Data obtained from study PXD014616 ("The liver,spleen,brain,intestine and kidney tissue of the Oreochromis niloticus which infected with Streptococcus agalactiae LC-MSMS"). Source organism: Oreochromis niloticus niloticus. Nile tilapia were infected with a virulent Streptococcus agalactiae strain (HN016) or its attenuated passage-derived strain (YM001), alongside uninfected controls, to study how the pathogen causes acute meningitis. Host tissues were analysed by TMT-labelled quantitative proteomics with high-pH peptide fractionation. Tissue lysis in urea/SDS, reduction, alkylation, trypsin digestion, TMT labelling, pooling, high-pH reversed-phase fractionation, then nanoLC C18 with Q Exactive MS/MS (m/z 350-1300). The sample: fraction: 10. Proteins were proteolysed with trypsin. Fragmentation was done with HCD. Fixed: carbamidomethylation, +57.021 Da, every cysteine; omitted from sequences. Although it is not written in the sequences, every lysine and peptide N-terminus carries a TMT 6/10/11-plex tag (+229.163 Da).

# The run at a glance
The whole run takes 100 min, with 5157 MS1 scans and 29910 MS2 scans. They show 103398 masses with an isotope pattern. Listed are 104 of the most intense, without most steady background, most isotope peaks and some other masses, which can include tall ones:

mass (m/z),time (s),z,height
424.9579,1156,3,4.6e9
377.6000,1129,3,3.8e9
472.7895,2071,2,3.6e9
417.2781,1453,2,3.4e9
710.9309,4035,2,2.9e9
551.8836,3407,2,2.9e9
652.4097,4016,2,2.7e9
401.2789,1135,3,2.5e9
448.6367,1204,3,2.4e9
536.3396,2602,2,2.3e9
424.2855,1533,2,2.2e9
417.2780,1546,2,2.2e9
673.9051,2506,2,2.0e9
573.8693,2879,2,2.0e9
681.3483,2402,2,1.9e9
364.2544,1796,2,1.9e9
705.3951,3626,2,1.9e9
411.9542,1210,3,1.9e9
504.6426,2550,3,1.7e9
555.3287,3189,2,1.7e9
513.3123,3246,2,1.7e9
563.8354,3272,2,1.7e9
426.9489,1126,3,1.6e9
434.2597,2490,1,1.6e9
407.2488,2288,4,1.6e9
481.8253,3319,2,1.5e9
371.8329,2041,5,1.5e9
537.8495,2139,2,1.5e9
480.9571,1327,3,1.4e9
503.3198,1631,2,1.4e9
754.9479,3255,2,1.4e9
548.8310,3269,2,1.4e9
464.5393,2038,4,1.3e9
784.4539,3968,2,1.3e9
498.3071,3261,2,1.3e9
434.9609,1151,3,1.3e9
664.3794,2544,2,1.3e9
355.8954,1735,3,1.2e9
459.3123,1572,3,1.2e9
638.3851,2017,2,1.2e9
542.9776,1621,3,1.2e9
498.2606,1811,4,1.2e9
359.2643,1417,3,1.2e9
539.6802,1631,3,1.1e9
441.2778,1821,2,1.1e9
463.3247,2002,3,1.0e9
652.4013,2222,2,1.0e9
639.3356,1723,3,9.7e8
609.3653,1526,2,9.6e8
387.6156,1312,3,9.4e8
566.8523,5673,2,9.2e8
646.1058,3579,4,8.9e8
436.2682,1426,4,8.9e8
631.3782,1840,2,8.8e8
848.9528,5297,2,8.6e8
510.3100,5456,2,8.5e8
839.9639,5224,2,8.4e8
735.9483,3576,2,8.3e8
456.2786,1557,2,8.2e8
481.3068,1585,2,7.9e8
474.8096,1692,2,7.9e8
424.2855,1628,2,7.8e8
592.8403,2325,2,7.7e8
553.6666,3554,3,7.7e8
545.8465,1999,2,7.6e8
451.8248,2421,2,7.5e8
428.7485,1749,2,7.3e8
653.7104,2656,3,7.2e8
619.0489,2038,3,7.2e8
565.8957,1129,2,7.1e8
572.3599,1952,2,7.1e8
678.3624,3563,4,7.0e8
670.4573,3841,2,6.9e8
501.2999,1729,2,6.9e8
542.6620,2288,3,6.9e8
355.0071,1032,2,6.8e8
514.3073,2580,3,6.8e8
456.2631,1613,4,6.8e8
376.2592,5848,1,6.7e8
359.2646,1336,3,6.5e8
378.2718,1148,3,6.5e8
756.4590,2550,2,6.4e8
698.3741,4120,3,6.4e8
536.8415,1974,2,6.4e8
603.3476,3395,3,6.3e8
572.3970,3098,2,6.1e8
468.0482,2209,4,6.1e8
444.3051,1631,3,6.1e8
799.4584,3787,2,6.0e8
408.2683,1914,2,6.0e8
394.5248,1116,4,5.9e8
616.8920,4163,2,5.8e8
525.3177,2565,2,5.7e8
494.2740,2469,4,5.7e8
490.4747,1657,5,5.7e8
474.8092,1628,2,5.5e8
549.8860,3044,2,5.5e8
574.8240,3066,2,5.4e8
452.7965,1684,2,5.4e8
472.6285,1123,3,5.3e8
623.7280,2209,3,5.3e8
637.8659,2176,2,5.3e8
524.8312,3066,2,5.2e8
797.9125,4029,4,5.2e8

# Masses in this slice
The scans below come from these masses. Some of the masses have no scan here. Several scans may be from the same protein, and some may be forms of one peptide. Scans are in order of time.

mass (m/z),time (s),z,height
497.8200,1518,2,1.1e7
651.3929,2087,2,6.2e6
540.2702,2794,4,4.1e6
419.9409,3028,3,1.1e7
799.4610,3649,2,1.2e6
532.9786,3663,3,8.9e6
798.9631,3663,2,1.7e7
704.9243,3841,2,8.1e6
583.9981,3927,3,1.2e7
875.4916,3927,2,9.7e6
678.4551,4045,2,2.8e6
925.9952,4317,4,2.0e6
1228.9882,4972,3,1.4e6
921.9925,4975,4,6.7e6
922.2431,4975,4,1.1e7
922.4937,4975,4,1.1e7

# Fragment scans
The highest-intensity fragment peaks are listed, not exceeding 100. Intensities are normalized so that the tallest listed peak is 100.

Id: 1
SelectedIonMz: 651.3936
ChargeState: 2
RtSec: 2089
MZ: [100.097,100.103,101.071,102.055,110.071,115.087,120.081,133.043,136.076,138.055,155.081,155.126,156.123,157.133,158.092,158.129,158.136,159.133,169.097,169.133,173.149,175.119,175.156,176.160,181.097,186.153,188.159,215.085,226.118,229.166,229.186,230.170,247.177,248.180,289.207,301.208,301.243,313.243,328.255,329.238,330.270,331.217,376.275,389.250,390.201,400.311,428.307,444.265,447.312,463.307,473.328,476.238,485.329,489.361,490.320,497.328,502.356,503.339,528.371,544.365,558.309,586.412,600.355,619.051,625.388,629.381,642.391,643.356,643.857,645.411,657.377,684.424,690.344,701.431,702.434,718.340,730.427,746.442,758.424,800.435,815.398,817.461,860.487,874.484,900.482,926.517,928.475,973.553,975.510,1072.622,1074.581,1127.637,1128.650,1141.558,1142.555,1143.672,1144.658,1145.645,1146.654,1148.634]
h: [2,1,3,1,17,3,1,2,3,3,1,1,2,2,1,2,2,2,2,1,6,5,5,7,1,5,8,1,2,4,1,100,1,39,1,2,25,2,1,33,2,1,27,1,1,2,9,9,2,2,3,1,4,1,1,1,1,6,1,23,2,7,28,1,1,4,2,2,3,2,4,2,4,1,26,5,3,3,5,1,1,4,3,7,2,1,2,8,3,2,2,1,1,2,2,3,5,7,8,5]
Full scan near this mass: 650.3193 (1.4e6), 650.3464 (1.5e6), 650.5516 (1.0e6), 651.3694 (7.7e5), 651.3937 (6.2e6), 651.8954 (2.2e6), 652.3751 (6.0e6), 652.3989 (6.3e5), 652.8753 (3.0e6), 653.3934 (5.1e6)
Annotation: 376.275 = y(1), 447.312 = y(2), 544.365 = y(3), 645.411 = y(4), 702.434 = y(5), 817.461 = y(6), 874.484 = y(7), 973.553 = y(8), 329.238 = b(1), 428.307 = b(2), 485.329 = b(3), 600.355 = b(4), 657.377 = b(5), 758.424 = b(6), 926.517 = b(8), 684.424 = y(5)-H2O, 800.435 = y(6)-NH3, 301.243 = a(1), 400.311 = a(2), 629.381 = a(5), 730.427 = a(6), 642.391 = p-H2O(2+), 230.170 = cleaved tag
Suggested sequence: VVGN(+0.98)GTPAK - near certain

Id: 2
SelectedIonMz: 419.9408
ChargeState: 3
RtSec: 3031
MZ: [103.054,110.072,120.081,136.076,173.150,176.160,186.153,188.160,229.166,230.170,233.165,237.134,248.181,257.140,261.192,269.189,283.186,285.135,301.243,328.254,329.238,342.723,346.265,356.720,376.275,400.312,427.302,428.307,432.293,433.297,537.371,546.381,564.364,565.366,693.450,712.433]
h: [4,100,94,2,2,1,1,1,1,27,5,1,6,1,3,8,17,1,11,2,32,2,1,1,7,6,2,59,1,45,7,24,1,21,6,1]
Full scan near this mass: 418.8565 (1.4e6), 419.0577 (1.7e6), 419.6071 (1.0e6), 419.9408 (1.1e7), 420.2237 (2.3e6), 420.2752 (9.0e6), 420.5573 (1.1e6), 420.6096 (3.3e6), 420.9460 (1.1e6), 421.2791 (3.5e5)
Annotation: 376.275 = y(1), 433.297 = y(2), 546.381 = y(3), 693.450 = y(4), 329.238 = b(1), 428.307 = b(2), 565.366 = b(3), 283.186 = b(3)(2+), 712.433 = b(4), 356.720 = b(4)(2+), 301.243 = a(1), 400.312 = a(2), 537.371 = a(3), 237.134 = internal VH, 257.140 = internal HF-CO, 285.135 = internal HF, 110.072 = immonium H, 120.081 = immonium F, 230.170 = cleaved tag
Suggested sequence: VVHFLGK - near certain

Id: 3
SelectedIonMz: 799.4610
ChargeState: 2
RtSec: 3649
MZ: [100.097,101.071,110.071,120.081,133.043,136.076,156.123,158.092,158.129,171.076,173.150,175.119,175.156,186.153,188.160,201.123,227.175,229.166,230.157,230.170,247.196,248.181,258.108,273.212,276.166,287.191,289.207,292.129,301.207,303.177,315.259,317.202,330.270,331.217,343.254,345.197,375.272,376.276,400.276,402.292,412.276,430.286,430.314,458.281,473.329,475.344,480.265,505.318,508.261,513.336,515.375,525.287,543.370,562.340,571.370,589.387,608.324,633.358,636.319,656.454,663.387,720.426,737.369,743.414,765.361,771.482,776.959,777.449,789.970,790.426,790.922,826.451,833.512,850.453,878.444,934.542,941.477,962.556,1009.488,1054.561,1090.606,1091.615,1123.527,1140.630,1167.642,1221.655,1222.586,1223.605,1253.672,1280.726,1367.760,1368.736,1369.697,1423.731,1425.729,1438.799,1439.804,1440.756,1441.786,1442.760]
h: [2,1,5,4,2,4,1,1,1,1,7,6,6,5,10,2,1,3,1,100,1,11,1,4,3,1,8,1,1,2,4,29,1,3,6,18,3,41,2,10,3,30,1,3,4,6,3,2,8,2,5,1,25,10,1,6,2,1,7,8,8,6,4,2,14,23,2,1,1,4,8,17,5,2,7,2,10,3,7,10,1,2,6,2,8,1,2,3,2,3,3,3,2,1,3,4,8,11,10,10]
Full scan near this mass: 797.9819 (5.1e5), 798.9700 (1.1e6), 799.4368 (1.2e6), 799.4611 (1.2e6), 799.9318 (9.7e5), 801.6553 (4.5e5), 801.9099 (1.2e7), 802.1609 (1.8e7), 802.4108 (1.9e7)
Annotation: 376.276 = y(1), 505.318 = y(2), 562.340 = y(3), 663.387 = y(4), 826.451 = y(5), 941.477 = y(6), 1054.561 = y(7), 1167.642 = y(8), 1280.726 = y(9), 317.202 = b(1), 430.286 = b(2), 543.370 = b(3), 656.454 = b(4), 771.482 = b(5), 934.542 = b(6), 1221.655 = b(9), 412.276 = b(2)-H2O, 289.207 = a(1), 402.292 = a(2), 515.375 = a(3), 136.076 = immonium Y, 230.170 = cleaved tag
Suggested sequence: SIIIDYTGEK via the M+1 peak - very likely

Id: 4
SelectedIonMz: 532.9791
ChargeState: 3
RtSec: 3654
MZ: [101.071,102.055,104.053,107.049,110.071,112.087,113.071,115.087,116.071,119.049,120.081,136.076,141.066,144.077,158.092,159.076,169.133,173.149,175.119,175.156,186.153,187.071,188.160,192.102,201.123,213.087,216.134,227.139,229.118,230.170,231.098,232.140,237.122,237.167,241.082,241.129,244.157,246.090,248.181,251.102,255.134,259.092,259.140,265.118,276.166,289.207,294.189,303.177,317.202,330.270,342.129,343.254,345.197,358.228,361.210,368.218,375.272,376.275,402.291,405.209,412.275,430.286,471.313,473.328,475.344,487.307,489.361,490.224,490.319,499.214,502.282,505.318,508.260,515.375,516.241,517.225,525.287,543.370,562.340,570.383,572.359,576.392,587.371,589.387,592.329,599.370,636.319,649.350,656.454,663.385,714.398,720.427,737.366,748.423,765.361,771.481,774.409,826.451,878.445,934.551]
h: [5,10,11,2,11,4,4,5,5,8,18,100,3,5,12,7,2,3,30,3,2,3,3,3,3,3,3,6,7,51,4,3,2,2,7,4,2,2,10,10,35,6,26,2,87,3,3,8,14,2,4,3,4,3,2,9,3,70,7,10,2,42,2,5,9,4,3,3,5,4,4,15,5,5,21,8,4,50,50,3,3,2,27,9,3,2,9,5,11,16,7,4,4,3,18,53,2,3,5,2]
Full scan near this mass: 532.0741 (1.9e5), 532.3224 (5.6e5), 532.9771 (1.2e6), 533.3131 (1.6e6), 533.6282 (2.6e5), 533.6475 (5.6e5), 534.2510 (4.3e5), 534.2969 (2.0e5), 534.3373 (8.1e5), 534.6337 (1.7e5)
Annotation: 376.275 = y(1), 505.318 = y(2), 562.340 = y(3), 663.385 = y(4), 826.451 = y(5), 317.202 = b(1), 430.286 = b(2), 543.370 = b(3), 656.454 = b(4), 771.481 = b(5), 934.551 = b(6), 487.307 = y(2)-H2O, 244.157 = y(2)-H2O(2+), 412.275 = b(2)-H2O, 289.207 = a(1), 402.291 = a(2), 515.375 = a(3), 141.066 = internal TG-H2O, 159.076 = internal TG, 187.071 = internal GE, 201.123 = internal ID-CO, 229.118 = internal ID, 237.122 = internal YT-CO, 265.118 = internal YT, 102.055 = immonium E, 136.076 = immonium Y, 230.170 = cleaved tag
Suggested sequence: SIIIDYTGEK - near certain
Probably mixed in: ASNFVLASSIK [z=3] - 489.361 = y(2), 502.282 = b(3), 576.392 = y(3), 649.350 = b(4), 748.423 = b(5)

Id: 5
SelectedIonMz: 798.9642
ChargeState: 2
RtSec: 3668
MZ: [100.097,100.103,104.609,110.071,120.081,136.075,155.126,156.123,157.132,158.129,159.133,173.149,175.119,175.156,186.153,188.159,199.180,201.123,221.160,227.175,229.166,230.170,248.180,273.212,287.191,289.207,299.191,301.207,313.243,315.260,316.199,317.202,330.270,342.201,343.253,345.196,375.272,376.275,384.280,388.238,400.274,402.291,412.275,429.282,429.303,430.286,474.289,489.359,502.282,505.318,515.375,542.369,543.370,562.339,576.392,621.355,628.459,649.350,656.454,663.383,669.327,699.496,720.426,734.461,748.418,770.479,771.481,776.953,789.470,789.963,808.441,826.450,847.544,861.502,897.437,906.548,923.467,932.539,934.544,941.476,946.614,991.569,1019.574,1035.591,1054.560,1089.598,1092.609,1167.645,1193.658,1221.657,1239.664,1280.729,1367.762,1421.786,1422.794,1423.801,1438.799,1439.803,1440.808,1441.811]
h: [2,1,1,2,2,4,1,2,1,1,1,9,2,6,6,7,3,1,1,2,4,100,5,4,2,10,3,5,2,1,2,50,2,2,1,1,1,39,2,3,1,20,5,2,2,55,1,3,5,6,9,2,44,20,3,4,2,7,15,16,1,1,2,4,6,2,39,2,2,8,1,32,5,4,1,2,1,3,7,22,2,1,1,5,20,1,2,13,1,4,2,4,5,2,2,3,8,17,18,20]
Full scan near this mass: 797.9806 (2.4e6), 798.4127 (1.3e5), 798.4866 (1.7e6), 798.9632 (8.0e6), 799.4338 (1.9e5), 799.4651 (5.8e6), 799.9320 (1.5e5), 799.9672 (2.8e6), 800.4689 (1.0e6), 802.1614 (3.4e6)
The same neutral mass as scan 4, at another charge and at about the same time. Recurring here: that scan's b(4), b(5), b(6), y(1), y(2), y(3), y(4) and y(5).
Annotation: 376.275 = y(1), 505.318 = y(2), 562.339 = y(3), 663.383 = y(4), 826.450 = y(5), 941.476 = y(6), 1054.560 = y(7), 1167.645 = y(8), 1280.729 = y(9), 317.202 = b(1), 430.286 = b(2), 543.370 = b(3), 656.454 = b(4), 771.481 = b(5), 934.544 = b(6), 1035.591 = b(7), 1092.609 = b(8), 1221.657 = b(9), 808.441 = y(5)-H2O, 923.467 = y(6)-H2O, 412.275 = b(2)-H2O, 289.207 = a(1), 402.291 = a(2), 515.375 = a(3), 628.459 = a(4), 906.548 = a(6), 1193.658 = a(9), 789.963 = p-H2O(2+), 199.180 = internal II-CO, 227.175 = internal II, 342.201 = internal IID, 136.075 = immonium Y, 230.170 = cleaved tag
Suggested sequence: SIIIDYTGEK - near certain
Probably mixed in: ASNFVLASSIK [z=2] - 388.238 = b(2), 489.359 = y(2), 502.282 = b(3), 576.392 = y(3), 649.350 = b(4), 734.461 = y(5), 748.418 = b(5), 847.544 = y(6), 861.502 = b(6), 932.539 = b(7), 946.614 = y(7), 1019.574 = b(8)

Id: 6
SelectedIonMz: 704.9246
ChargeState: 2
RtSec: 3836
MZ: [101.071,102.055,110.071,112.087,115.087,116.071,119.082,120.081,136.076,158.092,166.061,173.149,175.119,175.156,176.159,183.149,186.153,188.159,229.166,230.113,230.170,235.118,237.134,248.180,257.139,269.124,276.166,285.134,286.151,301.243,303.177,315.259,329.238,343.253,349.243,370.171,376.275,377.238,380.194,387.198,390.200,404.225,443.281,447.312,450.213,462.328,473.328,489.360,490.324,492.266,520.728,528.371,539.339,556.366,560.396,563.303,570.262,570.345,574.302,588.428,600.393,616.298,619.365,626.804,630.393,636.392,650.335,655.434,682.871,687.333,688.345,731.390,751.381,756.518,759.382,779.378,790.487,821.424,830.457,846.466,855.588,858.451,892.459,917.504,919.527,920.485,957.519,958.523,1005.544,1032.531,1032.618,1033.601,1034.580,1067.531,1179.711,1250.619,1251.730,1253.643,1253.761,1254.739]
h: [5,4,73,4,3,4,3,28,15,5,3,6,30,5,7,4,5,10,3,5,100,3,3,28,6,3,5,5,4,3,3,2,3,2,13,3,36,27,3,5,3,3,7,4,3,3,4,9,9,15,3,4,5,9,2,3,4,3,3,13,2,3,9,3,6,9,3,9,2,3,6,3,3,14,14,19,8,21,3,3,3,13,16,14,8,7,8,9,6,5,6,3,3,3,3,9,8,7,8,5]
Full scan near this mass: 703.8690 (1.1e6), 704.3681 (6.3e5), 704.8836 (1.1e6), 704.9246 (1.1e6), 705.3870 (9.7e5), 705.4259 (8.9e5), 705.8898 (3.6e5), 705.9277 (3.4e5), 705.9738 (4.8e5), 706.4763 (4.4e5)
Annotation: 376.275 = y(1), 489.360 = y(2), 588.428 = y(3), 790.487 = y(5), 919.527 = y(6), 1032.618 = y(7), 377.238 = b(1), 490.324 = b(2), 619.365 = b(3), 821.424 = b(5), 920.485 = b(6), 349.243 = a(1), 462.328 = a(2), 102.055 = immonium E, 120.081 = immonium F, 230.170 = cleaved tag
Suggested sequence: FIESDVLK - likely

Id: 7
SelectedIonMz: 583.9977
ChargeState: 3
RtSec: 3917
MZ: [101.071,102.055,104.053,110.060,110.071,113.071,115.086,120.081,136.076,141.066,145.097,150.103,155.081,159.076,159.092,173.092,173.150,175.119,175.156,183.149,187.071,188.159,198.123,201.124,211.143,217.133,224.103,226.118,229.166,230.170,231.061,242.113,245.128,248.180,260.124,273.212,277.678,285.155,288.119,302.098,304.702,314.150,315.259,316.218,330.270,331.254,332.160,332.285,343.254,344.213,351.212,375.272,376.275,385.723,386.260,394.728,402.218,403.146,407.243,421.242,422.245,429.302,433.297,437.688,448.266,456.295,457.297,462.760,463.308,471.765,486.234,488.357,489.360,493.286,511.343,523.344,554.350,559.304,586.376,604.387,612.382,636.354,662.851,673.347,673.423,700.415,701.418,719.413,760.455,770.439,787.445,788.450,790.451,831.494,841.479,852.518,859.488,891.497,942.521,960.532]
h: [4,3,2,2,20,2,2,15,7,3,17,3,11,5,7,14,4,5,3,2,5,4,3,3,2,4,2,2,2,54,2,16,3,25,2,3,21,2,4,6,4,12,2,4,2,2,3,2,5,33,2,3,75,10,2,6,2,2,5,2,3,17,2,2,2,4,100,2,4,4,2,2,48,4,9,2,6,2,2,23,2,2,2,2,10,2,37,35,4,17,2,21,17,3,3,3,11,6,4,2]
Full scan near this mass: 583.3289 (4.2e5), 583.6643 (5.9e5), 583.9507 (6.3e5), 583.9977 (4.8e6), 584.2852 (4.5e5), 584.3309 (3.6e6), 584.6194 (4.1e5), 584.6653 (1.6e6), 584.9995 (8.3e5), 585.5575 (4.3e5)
Annotation: 376.275 = y(1), 489.360 = y(2), 604.387 = y(3), 719.413 = y(4), 790.451 = y(5), 891.497 = y(6), 344.213 = b(1), 457.297 = b(2), 554.350 = b(3), 701.418 = b(4), 788.450 = b(5), 859.488 = b(6), 960.532 = b(7), 586.376 = y(3)-H2O, 770.439 = b(5)-H2O, 841.479 = b(6)-H2O, 942.521 = b(7)-H2O, 316.218 = a(1), 429.302 = a(2), 673.423 = a(4), 760.455 = a(5), 831.494 = a(6), 141.066 = internal SA-H2O, 145.097 = internal AT-CO, 155.081 = internal AT-H2O, 159.076 = internal SA, 173.092 = internal AT, 183.149 = internal LP-CO, 187.071 = internal AD, 211.143 = internal LP, 217.133 = internal PF-CO, 231.061 = internal DD, 242.113 = internal SAT-H2O, 245.128 = internal PF, 260.124 = internal SAT, 288.119 = internal TAD, 302.098 = internal ADD, 314.150 = internal PFS-H2O, 332.160 = internal PFS, 403.146 = internal TADD, 120.081 = immonium F, 230.170 = cleaved tag
Suggested sequence: NLPFSATADDLK - near certain

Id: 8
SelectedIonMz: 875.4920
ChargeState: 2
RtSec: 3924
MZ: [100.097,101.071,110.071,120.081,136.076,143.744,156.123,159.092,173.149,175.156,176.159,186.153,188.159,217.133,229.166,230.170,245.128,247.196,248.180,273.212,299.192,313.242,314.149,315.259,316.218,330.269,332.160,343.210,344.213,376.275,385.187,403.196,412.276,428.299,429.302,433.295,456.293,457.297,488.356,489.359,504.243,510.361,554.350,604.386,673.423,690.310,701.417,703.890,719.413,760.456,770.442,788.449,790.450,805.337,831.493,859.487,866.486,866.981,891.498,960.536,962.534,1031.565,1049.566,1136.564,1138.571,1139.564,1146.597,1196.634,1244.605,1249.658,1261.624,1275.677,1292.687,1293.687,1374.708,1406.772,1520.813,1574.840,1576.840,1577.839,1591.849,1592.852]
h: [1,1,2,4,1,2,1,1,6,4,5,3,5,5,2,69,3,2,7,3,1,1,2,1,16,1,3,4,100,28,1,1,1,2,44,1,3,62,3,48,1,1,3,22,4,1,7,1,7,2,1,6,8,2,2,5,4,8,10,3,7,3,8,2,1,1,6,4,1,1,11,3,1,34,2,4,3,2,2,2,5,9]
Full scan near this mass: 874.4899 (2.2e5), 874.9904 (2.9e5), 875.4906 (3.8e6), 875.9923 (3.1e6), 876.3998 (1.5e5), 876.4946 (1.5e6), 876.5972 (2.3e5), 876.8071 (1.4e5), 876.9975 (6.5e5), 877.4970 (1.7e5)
Same neutral mass as scan 7, in a different charge state and at about the same time. Recurring here: that scan's b(6), b(7), y(1), y(2), y(3), y(4), y(5) and y(6).
Annotation: 376.275 = y(1), 489.359 = y(2), 604.386 = y(3), 719.413 = y(4), 790.450 = y(5), 891.498 = y(6), 962.534 = y(7), 1049.566 = y(8), 1196.634 = y(9), 1293.687 = y(10), 1406.772 = y(11), 703.890 = y(11)(2+), 344.213 = b(1), 457.297 = b(2), 554.350 = b(3), 701.417 = b(4), 788.449 = b(5), 859.487 = b(6), 960.536 = b(7), 1031.565 = b(8), 1146.597 = b(9), 1261.624 = b(10), 1374.708 = b(11), 1275.677 = y(10)-H2O, 770.442 = b(5)-H2O, 1244.605 = b(10)-NH3, 316.218 = a(1), 429.302 = a(2), 673.423 = a(4), 760.456 = a(5), 831.493 = a(6), 866.486 = p-H2O(2+), 866.981 = p-NH3(2+), 217.133 = internal PF-CO, 245.128 = internal PF, 314.149 = internal PFS-H2O, 332.160 = internal PFS, 403.196 = internal PFSA, 504.243 = internal PFSAT, 120.081 = immonium F, 230.170 = cleaved tag
Suggested sequence: NLPFSATADDLK - near certain

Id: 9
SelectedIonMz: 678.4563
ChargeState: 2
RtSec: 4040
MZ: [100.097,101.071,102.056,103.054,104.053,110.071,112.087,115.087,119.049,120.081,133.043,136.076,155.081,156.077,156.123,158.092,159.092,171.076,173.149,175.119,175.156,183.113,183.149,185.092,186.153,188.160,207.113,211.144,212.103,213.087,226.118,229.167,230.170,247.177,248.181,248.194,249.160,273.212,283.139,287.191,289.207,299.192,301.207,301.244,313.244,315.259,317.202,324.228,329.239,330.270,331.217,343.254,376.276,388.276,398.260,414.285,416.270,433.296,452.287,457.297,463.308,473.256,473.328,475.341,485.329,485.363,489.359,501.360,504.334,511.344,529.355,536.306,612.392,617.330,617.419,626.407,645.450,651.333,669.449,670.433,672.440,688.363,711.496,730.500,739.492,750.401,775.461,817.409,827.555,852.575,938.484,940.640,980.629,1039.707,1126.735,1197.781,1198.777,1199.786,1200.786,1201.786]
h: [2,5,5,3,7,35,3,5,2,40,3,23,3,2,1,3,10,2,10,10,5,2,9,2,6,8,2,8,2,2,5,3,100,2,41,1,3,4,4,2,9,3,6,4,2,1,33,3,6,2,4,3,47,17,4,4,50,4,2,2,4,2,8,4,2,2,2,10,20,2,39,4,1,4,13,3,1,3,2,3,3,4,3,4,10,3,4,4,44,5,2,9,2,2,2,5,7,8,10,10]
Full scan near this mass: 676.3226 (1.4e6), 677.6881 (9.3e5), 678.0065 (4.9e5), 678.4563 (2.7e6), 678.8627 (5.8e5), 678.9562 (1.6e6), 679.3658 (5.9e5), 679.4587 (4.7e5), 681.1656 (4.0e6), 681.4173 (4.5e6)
Annotation: 376.276 = y(1), 504.334 = y(2), 617.419 = y(3), 730.500 = y(4), 827.555 = y(5), 414.285 = y(5)(2+), 940.640 = y(6), 1039.707 = y(7), 317.202 = b(1), 416.270 = b(2), 529.355 = b(3), 626.407 = b(4), 739.492 = b(5), 852.575 = b(6), 980.629 = b(7), 398.260 = b(2)-H2O, 511.344 = b(3)-H2O, 289.207 = a(1), 388.276 = a(2), 501.360 = a(3), 711.496 = a(5), 669.449 = p-H2O(2+), 324.228 = internal LPL, 452.287 = internal PLLQ, 101.071 = immonium Q, 230.170 = cleaved tag
Suggested sequence: SVLPLLQK - near certain

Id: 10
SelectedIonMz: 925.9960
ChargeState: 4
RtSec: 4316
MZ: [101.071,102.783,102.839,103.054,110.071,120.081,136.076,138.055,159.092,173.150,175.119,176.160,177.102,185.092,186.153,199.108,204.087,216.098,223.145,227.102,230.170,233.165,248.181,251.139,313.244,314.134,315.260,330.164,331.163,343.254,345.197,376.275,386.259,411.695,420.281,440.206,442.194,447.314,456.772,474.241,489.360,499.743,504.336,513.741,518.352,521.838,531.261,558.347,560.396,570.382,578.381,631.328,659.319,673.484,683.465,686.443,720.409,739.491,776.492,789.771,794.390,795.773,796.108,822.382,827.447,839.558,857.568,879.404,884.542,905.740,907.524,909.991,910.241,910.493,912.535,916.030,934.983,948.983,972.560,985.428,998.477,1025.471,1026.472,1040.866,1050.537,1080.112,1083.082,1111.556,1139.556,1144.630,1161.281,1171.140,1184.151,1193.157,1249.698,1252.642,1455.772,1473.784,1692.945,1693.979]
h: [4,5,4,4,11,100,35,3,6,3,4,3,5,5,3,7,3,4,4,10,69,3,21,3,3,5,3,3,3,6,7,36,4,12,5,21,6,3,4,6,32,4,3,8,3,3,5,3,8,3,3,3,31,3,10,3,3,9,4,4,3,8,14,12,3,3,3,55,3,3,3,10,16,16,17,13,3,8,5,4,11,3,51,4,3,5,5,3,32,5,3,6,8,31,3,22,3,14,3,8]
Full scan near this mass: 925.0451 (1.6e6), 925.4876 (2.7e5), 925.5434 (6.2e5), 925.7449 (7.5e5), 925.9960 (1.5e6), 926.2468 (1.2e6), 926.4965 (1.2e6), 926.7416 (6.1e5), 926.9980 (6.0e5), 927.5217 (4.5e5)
Annotation: 376.275 = y(1), 489.360 = y(2), 560.396 = y(3), 673.484 = y(4), 345.197 = b(1), 474.241 = b(2), 531.261 = b(3), 659.319 = b(4), 822.382 = b(5), 879.404 = b(6), 1026.472 = b(7), 1139.556 = b(8), 1252.642 = b(9), 857.568 = y(6)-CH4SO, 1473.784 = y(11)-CH4SO, 631.328 = a(4), 794.390 = a(5), 998.477 = a(7), 1111.556 = a(8), 909.991 = p-CH4SO(4+), 199.108 = internal PT, 216.098 = internal SQ, 227.102 = internal PE, 314.134 = internal PES, 442.194 = internal PESQ, 686.443 = internal SQIK, 912.535 = internal PESQIK, 101.071 = immonium Q, 120.081 = immonium F, 136.076 = immonium Y, 230.170 = cleaved tag, 910.241 = p-CH4SO(4+) 13C, 910.493 = p-CH4SO(4+) 13C2
Suggested sequence: DEGQYGFLLPESQIKPTCEETM(+15.99)LAIK - very likely

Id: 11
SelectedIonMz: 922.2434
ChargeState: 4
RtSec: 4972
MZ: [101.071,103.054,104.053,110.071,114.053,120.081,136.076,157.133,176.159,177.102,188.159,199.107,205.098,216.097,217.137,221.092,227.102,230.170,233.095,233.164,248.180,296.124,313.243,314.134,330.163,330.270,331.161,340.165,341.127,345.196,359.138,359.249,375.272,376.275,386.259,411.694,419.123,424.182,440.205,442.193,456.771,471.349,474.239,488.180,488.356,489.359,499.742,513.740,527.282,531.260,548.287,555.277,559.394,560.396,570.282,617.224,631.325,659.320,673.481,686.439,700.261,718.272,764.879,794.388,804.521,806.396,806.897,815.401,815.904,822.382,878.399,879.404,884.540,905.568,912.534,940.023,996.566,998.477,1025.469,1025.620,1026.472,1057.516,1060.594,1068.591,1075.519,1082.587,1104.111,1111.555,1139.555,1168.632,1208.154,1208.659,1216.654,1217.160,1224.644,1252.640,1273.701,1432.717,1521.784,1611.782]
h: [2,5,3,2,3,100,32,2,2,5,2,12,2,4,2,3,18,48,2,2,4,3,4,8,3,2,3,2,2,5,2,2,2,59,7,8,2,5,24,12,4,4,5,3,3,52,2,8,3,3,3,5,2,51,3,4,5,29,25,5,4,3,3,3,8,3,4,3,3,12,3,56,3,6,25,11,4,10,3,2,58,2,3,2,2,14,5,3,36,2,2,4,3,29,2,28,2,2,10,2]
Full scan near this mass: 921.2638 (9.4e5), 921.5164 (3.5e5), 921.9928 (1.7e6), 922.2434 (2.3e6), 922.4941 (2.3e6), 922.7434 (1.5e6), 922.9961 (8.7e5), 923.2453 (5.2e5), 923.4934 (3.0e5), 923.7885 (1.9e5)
Annotation: 376.275 = y(1), 489.359 = y(2), 560.396 = y(3), 673.481 = y(4), 804.521 = y(5), 905.568 = y(6), 1521.784 = y(11), 940.023 = y(12)(2+), 996.566 = y(13)(2+), 1060.594 = y(14)(2+), 1104.111 = y(15)(2+), 1168.632 = y(16)(2+), 1217.160 = y(17)(2+), 1273.701 = y(18)(2+), 345.196 = b(1), 474.239 = b(2), 531.260 = b(3), 659.320 = b(4), 822.382 = b(5), 879.404 = b(6), 1026.472 = b(7), 1139.555 = b(8), 1252.640 = b(9), 1082.587 = b(15)(2+), 359.249 = y(1)-NH3, 471.349 = y(2)-H2O, 1208.154 = y(17)-H2O(2+), 1432.717 = b(21)-NH3(2+), 631.325 = a(4), 794.388 = a(5), 998.477 = a(7), 1111.555 = a(8), 1224.644 = a(9), 177.102 = internal GF-CO, 199.107 = internal PT, 205.098 = internal GF, 216.097 = internal SQ, 221.092 = internal YG, 227.102 = internal PE, 233.095 = internal TM, 296.124 = internal PES-H2O, 314.134 = internal PES, 341.127 = internal PTC-H2O, 359.138 = internal PTC, 419.123 = internal CEE, 442.193 = internal PESQ, 488.180 = internal PTCE, 555.277 = internal PESQI, 617.224 = internal PTCEE, 686.439 = internal SQIK, 718.272 = internal PTCEET, 912.534 = internal PESQIK, 101.071 = immonium Q, 104.053 = immonium M, 120.081 = immonium F, 136.076 = immonium Y, 230.170 = cleaved tag, 1208.659 = y(17)-H2O(2+) 13C
Suggested sequence: DEGQYGFLLPESQIKPTCEETMLAIK via the M+1 peak - near certain

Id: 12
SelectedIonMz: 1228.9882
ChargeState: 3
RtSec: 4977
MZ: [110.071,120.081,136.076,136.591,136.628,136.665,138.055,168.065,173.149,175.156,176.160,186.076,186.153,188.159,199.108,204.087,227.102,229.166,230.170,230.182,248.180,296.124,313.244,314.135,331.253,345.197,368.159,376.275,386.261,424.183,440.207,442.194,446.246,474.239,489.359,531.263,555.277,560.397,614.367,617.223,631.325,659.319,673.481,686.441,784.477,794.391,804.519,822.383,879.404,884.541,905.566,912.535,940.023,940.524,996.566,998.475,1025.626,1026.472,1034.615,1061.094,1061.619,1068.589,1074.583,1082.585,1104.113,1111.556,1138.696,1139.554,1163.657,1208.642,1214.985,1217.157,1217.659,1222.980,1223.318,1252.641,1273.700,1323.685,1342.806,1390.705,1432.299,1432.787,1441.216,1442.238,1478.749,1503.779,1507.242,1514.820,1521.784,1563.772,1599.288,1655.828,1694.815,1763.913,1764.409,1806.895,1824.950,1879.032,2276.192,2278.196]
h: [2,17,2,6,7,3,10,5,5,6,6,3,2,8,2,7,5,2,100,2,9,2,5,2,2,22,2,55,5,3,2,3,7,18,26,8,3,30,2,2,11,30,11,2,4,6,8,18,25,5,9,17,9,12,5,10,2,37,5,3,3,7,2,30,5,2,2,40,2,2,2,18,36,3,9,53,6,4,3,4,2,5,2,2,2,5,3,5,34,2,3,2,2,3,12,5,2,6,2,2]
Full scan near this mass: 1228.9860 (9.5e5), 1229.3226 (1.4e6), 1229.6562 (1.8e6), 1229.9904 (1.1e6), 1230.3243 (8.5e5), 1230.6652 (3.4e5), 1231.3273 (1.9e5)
Compared with scan 10, the neutral mass is about 16.01 Da lighter. Shared peaks include that scan's b(6), b(7), b(8), b(9), y(1), y(2), y(3) and y(4).
Annotation: 376.275 = y(1), 489.359 = y(2), 560.397 = y(3), 673.481 = y(4), 804.519 = y(5), 905.566 = y(6), 1034.615 = y(7), 1163.657 = y(8), 1323.685 = y(9), 1521.784 = y(11), 1879.032 = y(12), 940.023 = y(12)(2+), 996.566 = y(13)(2+), 1104.113 = y(15)(2+), 1217.157 = y(17)(2+), 1273.700 = y(18)(2+), 1432.299 = y(21)(2+), 345.197 = b(1), 474.239 = b(2), 531.263 = b(3), 659.319 = b(4), 822.383 = b(5), 879.404 = b(6), 1026.472 = b(7), 1139.554 = b(8), 1252.641 = b(9), 1478.749 = b(11), 1806.895 = b(14), 1082.585 = b(15)(2+), 1390.705 = b(20)(2+), 1441.216 = b(21)(2+), 1503.779 = y(11)-H2O, 1208.642 = y(17)-NH3(2+), 446.246 = a(2), 631.325 = a(4), 794.391 = a(5), 998.475 = a(7), 1111.556 = a(8), 1222.980 = p-H2O(3+), 1223.318 = p-NH3(3+), 199.108 = internal PT, 227.102 = internal PE, 296.124 = internal PES-H2O, 314.135 = internal PES, 368.159 = internal YGF, 442.194 = internal PESQ, 555.277 = internal PESQI, 617.223 = internal PTCEE, 686.441 = internal SQIK, 912.535 = internal PESQIK, 120.081 = immonium F, 136.076 = immonium Y, 230.170 = cleaved tag, 940.524 = y(12)(2+) 13C, 1217.659 = y(17)(2+) 13C
Suggested sequence: DEGQYGFLLPESQIKPTCEETMLAIK - near certain

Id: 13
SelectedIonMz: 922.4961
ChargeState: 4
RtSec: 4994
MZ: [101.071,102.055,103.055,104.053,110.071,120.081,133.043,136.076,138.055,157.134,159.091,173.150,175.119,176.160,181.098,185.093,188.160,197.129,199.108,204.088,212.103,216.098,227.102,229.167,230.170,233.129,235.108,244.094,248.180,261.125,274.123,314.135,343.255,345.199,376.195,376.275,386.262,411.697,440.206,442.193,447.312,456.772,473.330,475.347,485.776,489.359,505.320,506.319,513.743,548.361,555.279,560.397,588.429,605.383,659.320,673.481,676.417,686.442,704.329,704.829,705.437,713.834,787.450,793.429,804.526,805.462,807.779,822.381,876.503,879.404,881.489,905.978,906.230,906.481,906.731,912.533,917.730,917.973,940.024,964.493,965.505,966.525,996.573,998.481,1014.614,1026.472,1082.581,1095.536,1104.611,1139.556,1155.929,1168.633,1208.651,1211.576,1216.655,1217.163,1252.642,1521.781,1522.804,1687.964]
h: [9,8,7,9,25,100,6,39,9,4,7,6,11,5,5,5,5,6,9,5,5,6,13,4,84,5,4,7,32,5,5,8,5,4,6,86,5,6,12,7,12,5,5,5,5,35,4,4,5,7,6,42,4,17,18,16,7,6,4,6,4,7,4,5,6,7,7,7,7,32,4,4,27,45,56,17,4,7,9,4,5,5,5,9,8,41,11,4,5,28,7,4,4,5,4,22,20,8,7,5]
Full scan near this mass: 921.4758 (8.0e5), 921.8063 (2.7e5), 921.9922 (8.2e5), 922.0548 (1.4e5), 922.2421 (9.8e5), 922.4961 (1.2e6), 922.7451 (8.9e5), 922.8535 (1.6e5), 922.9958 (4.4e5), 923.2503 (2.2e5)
Annotation: 376.275 = y(1), 489.359 = y(2), 560.397 = y(3), 673.481 = y(4), 804.526 = y(5), 1521.781 = y(11), 940.024 = y(12)(2+), 996.573 = y(13)(2+), 1168.633 = y(16)(2+), 1217.163 = y(17)(2+), 345.199 = b(1), 659.320 = b(4), 822.381 = b(5), 879.404 = b(6), 1026.472 = b(7), 1139.556 = b(8), 1252.642 = b(9), 1082.581 = b(15)(2+), 1208.651 = y(17)-NH3(2+), 998.481 = a(7), 917.730 = p-NH3(4+), 181.098 = internal PT-H2O, 199.108 = internal PT, 216.098 = internal SQ, 227.102 = internal PE, 314.135 = internal PES, 442.193 = internal PESQ, 555.279 = internal PESQI, 686.442 = internal SQIK, 912.533 = internal PESQIK, 101.071 = immonium Q, 102.055 = immonium E, 104.053 = immonium M, 120.081 = immonium F, 133.043 = immonium C(cam), 136.076 = immonium Y, 230.170 = cleaved tag, 917.973 = p-NH3(4+) 13C
Suggested sequence: DEGQYGFLLPESQIKPTCEETMLAIK via the M+2 peak - near certain

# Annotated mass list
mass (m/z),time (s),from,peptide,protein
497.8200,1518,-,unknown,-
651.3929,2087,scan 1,VVGN(+0.98)GTPAK,ncl
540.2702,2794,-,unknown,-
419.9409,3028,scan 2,VVHFLGK,glycogenin glucosyltransferase (I3IWF4)
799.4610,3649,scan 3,SIIIDYTGEK via the M+1 peak,ncl
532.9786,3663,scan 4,SIIIDYTGEK,ncl
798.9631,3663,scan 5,SIIIDYTGEK,ncl
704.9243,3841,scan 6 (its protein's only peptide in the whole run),FIESDVLK (uncertain),"NAD(P)(+)--arginine ADP-ribosyltransferase (A0A669C5L4), if the peptide is right (rests on one peptide)"
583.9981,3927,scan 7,NLPFSATADDLK,ncl
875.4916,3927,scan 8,NLPFSATADDLK,ncl
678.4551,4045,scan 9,SVLPLLQK,glycogenin glucosyltransferase (I3IWF4)
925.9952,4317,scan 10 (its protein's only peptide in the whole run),DEGQYGFLLPESQIKPTCEETM(+15.99)LAIK,CPB1 (rests on one peptide)
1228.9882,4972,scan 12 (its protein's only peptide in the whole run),DEGQYGFLLPESQIKPTCEETMLAIK,CPB1 (rests on one peptide)
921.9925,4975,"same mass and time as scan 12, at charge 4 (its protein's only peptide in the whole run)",DEGQYGFLLPESQIKPTCEETMLAIK,CPB1 (rests on one peptide)
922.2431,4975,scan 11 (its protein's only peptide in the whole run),DEGQYGFLLPESQIKPTCEETMLAIK via the M+1 peak,CPB1 (rests on one peptide)
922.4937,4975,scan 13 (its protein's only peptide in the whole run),DEGQYGFLLPESQIKPTCEETMLAIK via the M+2 peak,CPB1 (rests on one peptide)

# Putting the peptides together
- Scans 1, 3, 4, 5, 7 and 8: 3 peptides of Nucleolin (ncl, I3K3Q2). These scans cover residues 58-66, 381-392 and 441-450 of its 703 residues.
- Scans 2 and 9: 2 peptides of glycogenin glucosyltransferase (LOC100711459, I3IWF4). These scans cover residues 255-261 and 302-309 of its 382 residues.